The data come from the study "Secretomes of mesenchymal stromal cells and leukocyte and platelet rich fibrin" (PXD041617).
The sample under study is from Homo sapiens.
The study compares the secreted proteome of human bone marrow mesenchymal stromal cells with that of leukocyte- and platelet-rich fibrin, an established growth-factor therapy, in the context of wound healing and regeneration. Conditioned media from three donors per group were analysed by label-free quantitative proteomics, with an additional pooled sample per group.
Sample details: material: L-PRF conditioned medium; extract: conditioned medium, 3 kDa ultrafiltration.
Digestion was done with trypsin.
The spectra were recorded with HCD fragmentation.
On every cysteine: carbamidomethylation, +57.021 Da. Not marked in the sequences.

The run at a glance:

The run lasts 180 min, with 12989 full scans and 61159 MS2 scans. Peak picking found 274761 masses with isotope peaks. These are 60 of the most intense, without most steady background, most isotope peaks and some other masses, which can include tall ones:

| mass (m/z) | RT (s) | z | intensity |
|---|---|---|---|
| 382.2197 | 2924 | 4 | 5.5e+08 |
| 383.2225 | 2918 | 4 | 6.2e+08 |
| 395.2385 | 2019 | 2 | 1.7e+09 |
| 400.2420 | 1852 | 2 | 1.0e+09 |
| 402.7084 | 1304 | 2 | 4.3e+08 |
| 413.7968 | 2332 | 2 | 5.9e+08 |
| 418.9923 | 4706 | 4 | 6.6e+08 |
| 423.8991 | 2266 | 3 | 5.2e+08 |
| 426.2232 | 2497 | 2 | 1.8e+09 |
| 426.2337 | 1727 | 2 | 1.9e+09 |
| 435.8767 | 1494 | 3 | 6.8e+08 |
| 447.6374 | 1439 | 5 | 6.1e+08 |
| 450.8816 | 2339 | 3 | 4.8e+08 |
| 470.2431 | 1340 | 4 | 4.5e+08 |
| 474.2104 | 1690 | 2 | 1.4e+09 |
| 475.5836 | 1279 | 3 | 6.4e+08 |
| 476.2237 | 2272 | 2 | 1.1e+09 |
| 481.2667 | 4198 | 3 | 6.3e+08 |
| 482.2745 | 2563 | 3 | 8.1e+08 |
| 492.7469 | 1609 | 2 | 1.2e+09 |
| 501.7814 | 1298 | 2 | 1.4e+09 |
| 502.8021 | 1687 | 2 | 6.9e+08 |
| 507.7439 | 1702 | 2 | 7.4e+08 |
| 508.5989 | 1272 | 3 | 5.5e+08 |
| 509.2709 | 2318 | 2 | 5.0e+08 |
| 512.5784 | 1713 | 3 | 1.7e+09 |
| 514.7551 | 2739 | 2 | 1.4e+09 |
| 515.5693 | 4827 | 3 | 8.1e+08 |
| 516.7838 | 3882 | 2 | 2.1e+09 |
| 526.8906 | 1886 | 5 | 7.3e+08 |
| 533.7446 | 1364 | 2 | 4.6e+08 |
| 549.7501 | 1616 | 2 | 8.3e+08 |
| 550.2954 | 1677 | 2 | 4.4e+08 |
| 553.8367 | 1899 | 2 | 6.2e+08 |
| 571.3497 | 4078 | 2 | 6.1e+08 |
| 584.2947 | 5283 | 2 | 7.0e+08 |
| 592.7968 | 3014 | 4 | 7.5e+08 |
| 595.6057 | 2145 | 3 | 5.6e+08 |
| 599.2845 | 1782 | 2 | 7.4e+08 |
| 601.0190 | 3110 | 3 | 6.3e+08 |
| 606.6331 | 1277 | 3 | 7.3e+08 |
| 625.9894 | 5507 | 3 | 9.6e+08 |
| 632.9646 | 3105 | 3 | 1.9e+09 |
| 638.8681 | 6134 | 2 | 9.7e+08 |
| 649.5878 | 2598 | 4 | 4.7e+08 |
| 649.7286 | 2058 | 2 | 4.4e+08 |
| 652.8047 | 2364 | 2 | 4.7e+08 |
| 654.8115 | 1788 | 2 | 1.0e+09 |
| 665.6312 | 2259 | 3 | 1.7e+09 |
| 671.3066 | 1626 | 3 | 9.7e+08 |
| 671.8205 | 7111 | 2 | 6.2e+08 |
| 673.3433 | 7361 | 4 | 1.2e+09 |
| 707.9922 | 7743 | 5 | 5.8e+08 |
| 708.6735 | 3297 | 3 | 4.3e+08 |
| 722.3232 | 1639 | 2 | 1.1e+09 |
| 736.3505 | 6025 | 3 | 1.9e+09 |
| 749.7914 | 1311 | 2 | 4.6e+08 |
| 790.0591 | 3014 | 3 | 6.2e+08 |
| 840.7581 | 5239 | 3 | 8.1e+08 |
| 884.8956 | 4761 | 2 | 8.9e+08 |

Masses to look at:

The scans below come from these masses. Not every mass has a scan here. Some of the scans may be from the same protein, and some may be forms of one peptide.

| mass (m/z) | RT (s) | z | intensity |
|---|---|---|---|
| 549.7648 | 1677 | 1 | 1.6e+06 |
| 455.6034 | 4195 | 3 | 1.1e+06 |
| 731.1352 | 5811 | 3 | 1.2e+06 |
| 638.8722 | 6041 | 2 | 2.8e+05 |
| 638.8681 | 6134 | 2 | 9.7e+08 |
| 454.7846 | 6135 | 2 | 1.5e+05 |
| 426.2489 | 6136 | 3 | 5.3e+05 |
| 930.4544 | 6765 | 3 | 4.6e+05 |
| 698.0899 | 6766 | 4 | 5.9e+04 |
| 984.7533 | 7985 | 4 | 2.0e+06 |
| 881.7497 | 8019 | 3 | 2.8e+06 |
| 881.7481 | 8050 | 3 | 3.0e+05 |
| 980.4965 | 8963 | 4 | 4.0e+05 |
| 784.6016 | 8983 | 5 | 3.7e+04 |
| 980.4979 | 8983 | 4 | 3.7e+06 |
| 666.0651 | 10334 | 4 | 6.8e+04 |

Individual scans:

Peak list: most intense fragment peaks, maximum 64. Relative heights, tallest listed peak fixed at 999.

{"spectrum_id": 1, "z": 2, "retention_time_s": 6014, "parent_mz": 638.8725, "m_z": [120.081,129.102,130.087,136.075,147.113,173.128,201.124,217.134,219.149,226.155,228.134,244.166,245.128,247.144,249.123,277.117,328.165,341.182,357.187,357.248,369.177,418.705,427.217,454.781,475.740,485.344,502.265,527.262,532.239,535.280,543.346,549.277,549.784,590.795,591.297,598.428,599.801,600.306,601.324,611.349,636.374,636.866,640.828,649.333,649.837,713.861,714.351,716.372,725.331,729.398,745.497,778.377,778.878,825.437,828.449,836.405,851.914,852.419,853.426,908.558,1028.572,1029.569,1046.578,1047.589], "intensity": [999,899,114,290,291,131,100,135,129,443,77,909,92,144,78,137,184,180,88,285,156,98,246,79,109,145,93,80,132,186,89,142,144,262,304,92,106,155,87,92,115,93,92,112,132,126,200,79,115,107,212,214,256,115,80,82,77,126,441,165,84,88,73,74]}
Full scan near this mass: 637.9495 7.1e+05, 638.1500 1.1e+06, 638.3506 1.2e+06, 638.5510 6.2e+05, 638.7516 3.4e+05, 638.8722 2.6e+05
Annotated peaks:
147.113 → y1
357.248 → y3
485.344 → y4
598.428 → y5
745.497 → y6
908.558 → y7
454.781 → y7^2+
369.177 → b4
532.239 → b5
129.102 → y1-H2O
130.087 → y1-NH3
341.182 → a4
120.081 → immonium F
136.075 → immonium Y
Leading candidate: Q[-17.0265]SGLYFIKPLK
How sure: moderate
Protein: Fibrinogen gamma chain (FGG, P02679), if the peptide is right

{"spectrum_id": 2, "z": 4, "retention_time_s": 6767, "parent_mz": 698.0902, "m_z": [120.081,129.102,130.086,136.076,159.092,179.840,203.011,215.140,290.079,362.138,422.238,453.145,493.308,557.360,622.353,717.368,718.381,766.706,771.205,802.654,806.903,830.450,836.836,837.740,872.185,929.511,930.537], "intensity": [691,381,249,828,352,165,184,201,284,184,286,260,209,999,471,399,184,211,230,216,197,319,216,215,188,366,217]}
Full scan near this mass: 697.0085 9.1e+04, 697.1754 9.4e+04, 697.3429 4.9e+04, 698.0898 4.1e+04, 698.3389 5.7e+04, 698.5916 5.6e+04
Annotated peaks:
422.238 → y3
622.353 → y5
717.368 → b6
830.450 → b7
929.511 → b8
129.102 → y1-H2O
130.086 → y1-NH3
290.079 → int. CE
453.145 → int. YCE
120.081 → immonium F
136.076 → immonium Y
159.092 → immonium W
Leading candidate: KANQQFLVYCEIDGSGNGWTVFQK
How sure: low
Protein: Fibrinogen gamma chain (FGG, P02679), if the peptide is right

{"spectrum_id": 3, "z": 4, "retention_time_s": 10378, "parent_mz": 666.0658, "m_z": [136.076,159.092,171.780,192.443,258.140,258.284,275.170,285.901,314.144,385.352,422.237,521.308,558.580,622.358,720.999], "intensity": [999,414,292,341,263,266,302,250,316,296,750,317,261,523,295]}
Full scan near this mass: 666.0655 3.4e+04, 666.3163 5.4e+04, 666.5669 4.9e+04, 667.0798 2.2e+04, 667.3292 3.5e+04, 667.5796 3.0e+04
Annotated peaks:
275.170 → y2
422.237 → y3
521.308 → y4
622.358 → y5
314.144 → b3
258.140 → y2-NH3
136.076 → immonium Y
159.092 → immonium W
Leading candidate: ANQQFLVYCEIDGSGNGWTVFQK
How sure: low
Protein: Fibrinogen gamma chain (FGG, P02679), if the peptide is right

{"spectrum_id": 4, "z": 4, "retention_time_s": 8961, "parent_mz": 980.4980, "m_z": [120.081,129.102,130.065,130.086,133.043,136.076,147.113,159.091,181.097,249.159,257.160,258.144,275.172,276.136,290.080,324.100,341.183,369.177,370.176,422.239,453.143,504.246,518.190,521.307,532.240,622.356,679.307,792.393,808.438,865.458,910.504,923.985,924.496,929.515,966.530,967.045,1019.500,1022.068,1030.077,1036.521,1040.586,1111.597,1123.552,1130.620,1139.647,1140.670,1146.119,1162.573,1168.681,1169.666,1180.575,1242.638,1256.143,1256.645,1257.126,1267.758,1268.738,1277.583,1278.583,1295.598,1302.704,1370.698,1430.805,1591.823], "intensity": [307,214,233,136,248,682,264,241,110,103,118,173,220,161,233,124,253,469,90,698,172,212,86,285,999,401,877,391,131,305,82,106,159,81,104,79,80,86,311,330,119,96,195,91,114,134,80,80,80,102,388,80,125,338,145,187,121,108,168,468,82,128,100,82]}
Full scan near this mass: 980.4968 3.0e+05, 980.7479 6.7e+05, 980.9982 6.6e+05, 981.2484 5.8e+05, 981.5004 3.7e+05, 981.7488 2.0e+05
Annotated peaks:
147.113 → y1
275.172 → y2
422.239 → y3
521.307 → y4
622.356 → y5
808.438 → y6
865.458 → y7
1036.521 → y9
1123.552 → y10
1180.575 → y11
1295.598 → y12
369.177 → b4
532.240 → b5
679.307 → b6
792.393 → b7
1130.620 → b10
1030.077 → b18^2+
1111.597 → b19^2+
1256.143 → b21^2+
129.102 → y1-H2O
130.086 → y1-NH3
257.160 → y2-H2O
258.144 → y2-NH3
1019.500 → y9-NH3
1162.573 → y11-H2O
1277.583 → y12-H2O
1278.583 → y12-NH3
341.183 → a4
504.246 → a5
276.136 → int. QF
290.080 → int. CE
324.100 → int. YC
453.143 → int. YCE
518.190 → int. CEID
120.081 → immonium F
133.043 → immonium C(cam)
136.076 → immonium Y
159.091 → immonium W
1256.645 → b21^2+ iso1
Leading candidate: [-17.0265]-QSGLYFIKPLKANQQFLVYCEIDGSGNGWTVFQK
How sure: very high
Protein: Fibrinogen gamma chain (FGG, P02679)

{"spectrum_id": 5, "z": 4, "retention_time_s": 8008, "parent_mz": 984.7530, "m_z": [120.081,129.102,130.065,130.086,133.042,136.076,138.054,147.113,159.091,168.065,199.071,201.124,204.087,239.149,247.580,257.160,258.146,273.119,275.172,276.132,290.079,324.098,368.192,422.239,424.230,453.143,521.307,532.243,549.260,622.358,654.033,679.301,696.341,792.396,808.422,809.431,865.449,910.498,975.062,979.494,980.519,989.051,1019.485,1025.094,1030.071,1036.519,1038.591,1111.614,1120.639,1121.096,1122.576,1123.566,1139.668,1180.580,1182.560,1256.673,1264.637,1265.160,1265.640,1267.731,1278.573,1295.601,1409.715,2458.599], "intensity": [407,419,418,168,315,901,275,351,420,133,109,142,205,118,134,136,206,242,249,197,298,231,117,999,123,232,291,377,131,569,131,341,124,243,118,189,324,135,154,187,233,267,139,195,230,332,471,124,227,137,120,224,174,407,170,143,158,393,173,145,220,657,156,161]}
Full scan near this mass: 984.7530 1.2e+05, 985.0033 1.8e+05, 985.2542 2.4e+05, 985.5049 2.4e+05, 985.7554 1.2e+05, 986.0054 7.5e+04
Relative to scan 4, this peptide measures about 17.02 Da heavier. The peaks in common include scan 4's y4, y5, y6, y7, y9, y10, y11 and y12. Shifted by that mass, divided by the ion's charge: scan 4's b5 to 549.260, b6 to 696.341, b7 to 809.431, b18^2+ to 1038.591, b21^2+ to 1264.637.
Annotated peaks:
147.113 → y1
275.172 → y2
422.239 → y3
521.307 → y4
622.358 → y5
808.422 → y6
865.449 → y7
979.494 → y8
1036.519 → y9
1123.566 → y10
1180.580 → y11
1295.601 → y12
273.119 → b3
549.260 → b5
696.341 → b6
809.431 → b7
989.051 → b17^2+
1038.591 → b18^2+
1264.637 → b21^2+
129.102 → y1-H2O
130.086 → y1-NH3
257.160 → y2-H2O
258.146 → y2-NH3
424.230 → y7-H2O^2+
1019.485 → y9-NH3
1278.573 → y12-NH3
199.071 → b2-NH3
368.192 → b4-H2O
532.243 → b5-NH3
679.301 → b6-NH3
792.396 → b7-NH3
980.519 → b17-NH3^2+
1030.071 → b18-NH3^2+
1111.614 → b19-NH3^2+
201.124 → int. TV
276.132 → int. QF
290.079 → int. CE
324.098 → int. YC
453.143 → int. YCE
120.081 → immonium F
133.042 → immonium C(cam)
136.076 → immonium Y
159.091 → immonium W
Leading candidate: QSGLYFIKPLKANQQFLVYCEIDGSGNGWTVFQK
How sure: very high
Protein: Fibrinogen gamma chain (FGG, P02679)

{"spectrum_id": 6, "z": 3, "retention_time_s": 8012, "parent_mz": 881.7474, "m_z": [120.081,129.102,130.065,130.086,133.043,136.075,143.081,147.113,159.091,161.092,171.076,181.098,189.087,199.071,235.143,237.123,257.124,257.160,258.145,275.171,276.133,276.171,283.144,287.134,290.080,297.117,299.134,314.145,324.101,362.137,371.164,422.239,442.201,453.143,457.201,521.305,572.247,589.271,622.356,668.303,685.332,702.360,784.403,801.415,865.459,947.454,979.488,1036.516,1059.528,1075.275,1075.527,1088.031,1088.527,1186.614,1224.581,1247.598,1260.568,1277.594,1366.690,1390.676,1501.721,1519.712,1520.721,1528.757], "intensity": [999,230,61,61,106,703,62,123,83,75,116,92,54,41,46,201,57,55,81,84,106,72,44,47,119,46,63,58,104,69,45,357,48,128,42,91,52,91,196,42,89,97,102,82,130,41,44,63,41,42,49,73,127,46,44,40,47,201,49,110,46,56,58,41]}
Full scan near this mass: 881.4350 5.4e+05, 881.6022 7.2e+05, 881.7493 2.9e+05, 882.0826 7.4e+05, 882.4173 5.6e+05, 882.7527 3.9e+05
Annotated peaks:
147.113 → y1
275.171 → y2
422.239 → y3
521.305 → y4
622.356 → y5
865.459 → y7
979.488 → y8
1036.516 → y9
1277.594 → y12
1390.676 → y13
1519.712 → y14
314.145 → b3
442.201 → b4
589.271 → b5
702.360 → b6
801.415 → b7
129.102 → y1-H2O
130.086 → y1-NH3
257.160 → y2-H2O
258.145 → y2-NH3
1260.568 → y12-NH3
1501.721 → y14-H2O
297.117 → b3-NH3
572.247 → b5-NH3
685.332 → b6-NH3
784.403 → b7-NH3
947.454 → b8-NH3
257.124 → int. QQ
276.133 → int. QF
290.080 → int. CE
324.101 → int. YC
371.164 → int. NQQ
453.143 → int. YCE
120.081 → immonium F
133.043 → immonium C(cam)
136.075 → immonium Y
159.091 → immonium W
1520.721 → y14 iso1
Leading candidate: ANQQFLVYCEID[-18.0106]GSGNGWTVFQK
How sure: low
Next best: ANQQFLVYCEIDGS[-18.0106]GNGWTVFQK (low)
Protein: Fibrinogen gamma chain (FGG, P02679)

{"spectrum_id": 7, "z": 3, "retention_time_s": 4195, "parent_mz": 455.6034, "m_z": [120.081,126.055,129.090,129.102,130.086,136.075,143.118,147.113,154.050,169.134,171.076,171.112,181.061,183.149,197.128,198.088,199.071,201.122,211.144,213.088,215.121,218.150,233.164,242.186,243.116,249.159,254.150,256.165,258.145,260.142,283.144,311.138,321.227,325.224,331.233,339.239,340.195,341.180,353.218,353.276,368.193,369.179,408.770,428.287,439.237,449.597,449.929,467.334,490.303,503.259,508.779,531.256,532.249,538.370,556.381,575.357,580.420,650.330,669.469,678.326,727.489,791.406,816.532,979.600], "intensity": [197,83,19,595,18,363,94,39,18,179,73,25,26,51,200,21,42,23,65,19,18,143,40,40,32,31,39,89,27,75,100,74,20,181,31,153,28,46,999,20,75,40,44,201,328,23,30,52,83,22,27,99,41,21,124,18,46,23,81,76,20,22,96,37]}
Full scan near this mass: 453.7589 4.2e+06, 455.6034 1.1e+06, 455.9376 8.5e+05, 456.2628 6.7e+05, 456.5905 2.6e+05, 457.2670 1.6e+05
Annotated peaks:
218.150 → y2
331.233 → y3
428.287 → y4
556.381 → y5
669.469 → y6
816.532 → y7
408.770 → y7^2+
979.600 → y8
490.303 → y8^2+
575.357 → y10^2+
201.122 → y2-NH3
198.088 → b2-H2O
199.071 → b2-NH3
368.193 → b4-H2O
369.179 → b4-NH3
531.256 → b5-H2O
678.326 → b6-H2O
791.406 → b7-H2O
508.779 → b9-H2O^2+
449.597 → precursor-H2O^3+
449.929 → precursor-NH3^3+
258.145 → int. SGL
339.239 → int. IKP
467.334 → int. KPLK
120.081 → immonium F
136.075 → immonium Y
Leading candidate: QSGLYFIKPLKA
How sure: very high
Protein: Fibrinogen gamma chain (FGG, P02679)

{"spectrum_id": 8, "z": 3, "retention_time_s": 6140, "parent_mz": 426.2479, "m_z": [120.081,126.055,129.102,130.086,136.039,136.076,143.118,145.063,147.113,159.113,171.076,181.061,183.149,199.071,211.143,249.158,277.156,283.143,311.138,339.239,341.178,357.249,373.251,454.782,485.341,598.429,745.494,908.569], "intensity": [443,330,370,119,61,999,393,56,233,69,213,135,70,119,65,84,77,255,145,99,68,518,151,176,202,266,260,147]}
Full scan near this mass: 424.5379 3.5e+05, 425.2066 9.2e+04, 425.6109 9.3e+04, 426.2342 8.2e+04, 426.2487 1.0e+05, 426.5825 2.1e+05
Annotated peaks:
147.113 → y1
357.249 → y3
485.341 → y4
598.429 → y5
745.494 → y6
373.251 → y6^2+
908.569 → y7
454.782 → y7^2+
199.071 → b2
129.102 → y1-H2O
130.086 → y1-NH3
339.239 → y3-H2O
181.061 → b2-H2O
171.076 → a2
183.149 → int. PL-CO
211.143 → int. PL
249.158 → int. LY-CO
277.156 → int. LY
283.143 → int. YF-CO
311.138 → int. YF
120.081 → immonium F
136.076 → immonium Y
Leading candidate: [-17.0265]-QSGLYFIKPLK
How sure: very high
Protein: Fibrinogen gamma chain (FGG, P02679)

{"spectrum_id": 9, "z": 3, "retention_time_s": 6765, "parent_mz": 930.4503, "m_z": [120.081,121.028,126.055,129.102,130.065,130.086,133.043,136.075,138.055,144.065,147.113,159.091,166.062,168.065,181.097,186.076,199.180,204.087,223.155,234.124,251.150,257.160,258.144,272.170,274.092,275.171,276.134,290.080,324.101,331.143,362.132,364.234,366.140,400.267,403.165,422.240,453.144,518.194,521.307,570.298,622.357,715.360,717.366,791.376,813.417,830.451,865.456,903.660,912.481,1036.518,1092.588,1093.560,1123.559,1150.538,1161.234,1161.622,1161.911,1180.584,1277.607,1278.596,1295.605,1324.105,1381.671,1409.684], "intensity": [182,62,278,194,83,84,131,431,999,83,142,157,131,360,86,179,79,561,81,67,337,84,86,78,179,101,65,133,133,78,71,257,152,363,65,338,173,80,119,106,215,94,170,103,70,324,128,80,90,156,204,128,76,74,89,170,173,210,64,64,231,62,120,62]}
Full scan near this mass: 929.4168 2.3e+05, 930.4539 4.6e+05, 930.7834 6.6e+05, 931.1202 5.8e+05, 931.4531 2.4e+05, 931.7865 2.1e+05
Against scan 5, this peptide measures about 1146.65 Da lighter. Recurring here: scan 5's y3, y4, y5, y7, y9, y10, y11 and y12.
Annotated peaks:
147.113 → y1
275.171 → y2
422.240 → y3
521.307 → y4
622.357 → y5
865.456 → y7
1036.518 → y9
1123.559 → y10
1180.584 → y11
1295.605 → y12
570.298 → b5
717.366 → b6
830.451 → b7
1092.588 → b9
1381.671 → b11
129.102 → y1-H2O
130.086 → y1-NH3
257.160 → y2-H2O
258.144 → y2-NH3
1277.607 → y12-H2O
813.417 → b7-NH3
912.481 → b8-NH3
403.165 → int. CEI
453.144 → int. YCE
518.194 → int. CEID
120.081 → immonium F
133.043 → immonium C(cam)
136.075 → immonium Y
159.091 → immonium W
Leading candidate: KANQQFLVYCEIDGSGNGWTVFQK
How sure: very high
Protein: Fibrinogen gamma chain (FGG, P02679)

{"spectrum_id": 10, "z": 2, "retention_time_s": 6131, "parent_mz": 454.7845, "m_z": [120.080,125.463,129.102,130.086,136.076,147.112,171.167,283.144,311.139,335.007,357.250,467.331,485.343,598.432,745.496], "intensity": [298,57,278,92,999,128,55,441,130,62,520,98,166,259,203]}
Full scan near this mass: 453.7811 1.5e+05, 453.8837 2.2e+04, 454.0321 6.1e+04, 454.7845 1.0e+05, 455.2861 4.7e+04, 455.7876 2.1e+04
Relative to scan 8, this peptide measures about 368.17 Da lighter. The two peak together, so the shorter may have broken off the longer in the ion source. Recurring here: that scan's y1, y3, y4, y5 and y6.
Annotated peaks:
147.112 → y1
357.250 → y3
485.343 → y4
598.432 → y5
745.496 → y6
311.139 → b2
129.102 → y1-H2O
130.086 → y1-NH3
467.331 → y4-H2O
283.144 → a2
120.080 → immonium F
136.076 → immonium Y
Leading candidate: YFIKPLK
How sure: very high
Protein: Fibrinogen gamma chain (FGG, P02679)

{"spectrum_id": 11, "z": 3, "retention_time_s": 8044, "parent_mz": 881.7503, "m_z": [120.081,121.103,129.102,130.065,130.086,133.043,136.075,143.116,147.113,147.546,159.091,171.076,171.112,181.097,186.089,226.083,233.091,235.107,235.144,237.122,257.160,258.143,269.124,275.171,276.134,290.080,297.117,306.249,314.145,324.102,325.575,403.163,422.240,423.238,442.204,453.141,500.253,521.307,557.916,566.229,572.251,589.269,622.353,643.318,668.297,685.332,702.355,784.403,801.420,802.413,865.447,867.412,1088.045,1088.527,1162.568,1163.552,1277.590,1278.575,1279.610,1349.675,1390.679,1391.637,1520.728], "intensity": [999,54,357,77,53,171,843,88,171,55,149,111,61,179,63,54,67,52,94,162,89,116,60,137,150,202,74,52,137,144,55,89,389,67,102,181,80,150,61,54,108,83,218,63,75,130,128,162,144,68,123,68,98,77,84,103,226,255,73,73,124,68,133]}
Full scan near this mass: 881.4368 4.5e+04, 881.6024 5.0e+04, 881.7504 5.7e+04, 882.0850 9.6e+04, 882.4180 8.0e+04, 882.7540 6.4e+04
Relative to scan 9, this peptide measures about 146.10 Da lighter. The peaks in common include that scan's y1, y2, y3, y4, y5 and y7.
Annotated peaks:
147.113 → y1
275.171 → y2
422.240 → y3
521.307 → y4
622.353 → y5
865.447 → y7
1162.568 → y11
1277.590 → y12
1390.679 → y13
186.089 → b2
314.145 → b3
442.204 → b4
589.269 → b5
702.355 → b6
801.420 → b7
129.102 → y1-H2O
130.086 → y1-NH3
257.160 → y2-H2O
258.143 → y2-NH3
1088.527 → y10-NH3
297.117 → b3-NH3
572.251 → b5-NH3
685.332 → b6-NH3
784.403 → b7-NH3
276.134 → int. QF
290.080 → int. CE
324.102 → int. YC
403.163 → int. CEI
453.141 → int. YCE
566.229 → int. YCEI
120.081 → immonium F
133.043 → immonium C(cam)
136.075 → immonium Y
159.091 → immonium W
Leading candidate: ANQQFLVYCEIDGS[-18.0106]GNGWTVFQK
How sure: moderate
Next best: ANQQFLVYCEID[-18.0106]GSGNGWTVFQK (very low)
Protein: Fibrinogen gamma chain (FGG, P02679)

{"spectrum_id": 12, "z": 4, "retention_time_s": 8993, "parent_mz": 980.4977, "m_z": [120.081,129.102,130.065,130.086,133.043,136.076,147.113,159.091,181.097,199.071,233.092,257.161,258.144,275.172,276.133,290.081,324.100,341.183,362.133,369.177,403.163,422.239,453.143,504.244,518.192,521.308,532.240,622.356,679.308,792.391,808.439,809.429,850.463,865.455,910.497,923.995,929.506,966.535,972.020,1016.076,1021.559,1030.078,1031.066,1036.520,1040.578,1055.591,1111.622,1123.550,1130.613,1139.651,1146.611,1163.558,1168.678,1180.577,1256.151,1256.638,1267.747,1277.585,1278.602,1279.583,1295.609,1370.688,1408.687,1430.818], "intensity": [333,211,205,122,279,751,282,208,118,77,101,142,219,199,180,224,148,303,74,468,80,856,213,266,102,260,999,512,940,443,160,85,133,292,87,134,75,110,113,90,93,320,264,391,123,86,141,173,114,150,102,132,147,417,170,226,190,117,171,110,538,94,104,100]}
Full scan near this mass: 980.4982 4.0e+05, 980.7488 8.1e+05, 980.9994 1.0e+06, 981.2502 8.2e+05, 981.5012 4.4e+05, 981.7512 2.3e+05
Same precursor as scan 4. The peaks in common include scan 4's y4, y5, y6, y7, y9, y10, y11 and y12.
Annotated peaks:
147.113 → y1
275.172 → y2
422.239 → y3
521.308 → y4
622.356 → y5
808.439 → y6
865.455 → y7
1036.520 → y9
1123.550 → y10
1180.577 → y11
1295.609 → y12
1408.687 → y13
199.071 → b2
369.177 → b4
532.240 → b5
679.308 → b6
792.391 → b7
1130.613 → b10
850.463 → b15^2+
923.995 → b16^2+
1030.078 → b18^2+
1256.151 → b21^2+
129.102 → y1-H2O
130.086 → y1-NH3
257.161 → y2-H2O
258.144 → y2-NH3
1163.558 → y11-NH3
1277.585 → y12-H2O
972.020 → b17-NH3^2+
1021.559 → b18-NH3^2+
341.183 → a4
504.244 → a5
276.133 → int. QF
290.081 → int. CE
324.100 → int. YC
403.163 → int. CEI
453.143 → int. YCE
518.192 → int. CEID
120.081 → immonium F
133.043 → immonium C(cam)
136.076 → immonium Y
159.091 → immonium W
Leading candidate: [-17.0265]-QSGLYFIKPLKANQQFLVYCEIDGSGNGWTVFQK
How sure: very high
Protein: Fibrinogen gamma chain (FGG, P02679)

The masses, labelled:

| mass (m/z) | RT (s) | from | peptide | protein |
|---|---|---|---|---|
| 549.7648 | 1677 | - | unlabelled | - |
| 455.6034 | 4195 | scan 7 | QSGLYFIKPLKA | FGG |
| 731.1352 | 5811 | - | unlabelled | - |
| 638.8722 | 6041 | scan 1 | Q[-17.0265]SGLYFIKPLK (uncertain) | FGG, if the peptide is right |
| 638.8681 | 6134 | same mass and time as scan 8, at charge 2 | [-17.0265]-QSGLYFIKPLK | FGG |
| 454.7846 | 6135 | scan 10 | YFIKPLK | FGG |
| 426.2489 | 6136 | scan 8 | [-17.0265]-QSGLYFIKPLK | FGG |
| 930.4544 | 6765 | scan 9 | KANQQFLVYCEIDGSGNGWTVFQK | FGG |
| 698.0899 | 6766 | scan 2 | KANQQFLVYCEIDGSGNGWTVFQK (uncertain) | FGG, if the peptide is right |
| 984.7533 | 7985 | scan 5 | QSGLYFIKPLKANQQFLVYCEIDGSGNGWTVFQK | FGG |
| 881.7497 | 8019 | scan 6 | ANQQFLVYCEID[-18.0106]GSGNGWTVFQK (site uncertain) | FGG |
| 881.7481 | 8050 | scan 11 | ANQQFLVYCEIDGS[-18.0106]GNGWTVFQK (site uncertain) | FGG |
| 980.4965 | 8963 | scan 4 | [-17.0265]-QSGLYFIKPLKANQQFLVYCEIDGSGNGWTVFQK | FGG |
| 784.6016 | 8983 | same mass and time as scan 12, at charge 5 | [-17.0265]-QSGLYFIKPLKANQQFLVYCEIDGSGNGWTVFQK | FGG |
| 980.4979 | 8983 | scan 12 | [-17.0265]-QSGLYFIKPLKANQQFLVYCEIDGSGNGWTVFQK | FGG |
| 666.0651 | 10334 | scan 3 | ANQQFLVYCEIDGSGNGWTVFQK (uncertain) | FGG, if the peptide is right |

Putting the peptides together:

- Scans 4, 5, 6, 7, 8, 9, 10, 11 and 12: 6 peptides of Fibrinogen gamma chain (FGG, P02679). These scans cover residues 189-222 of its 453 residues. Scans 1, 2 and 3 may belong here too.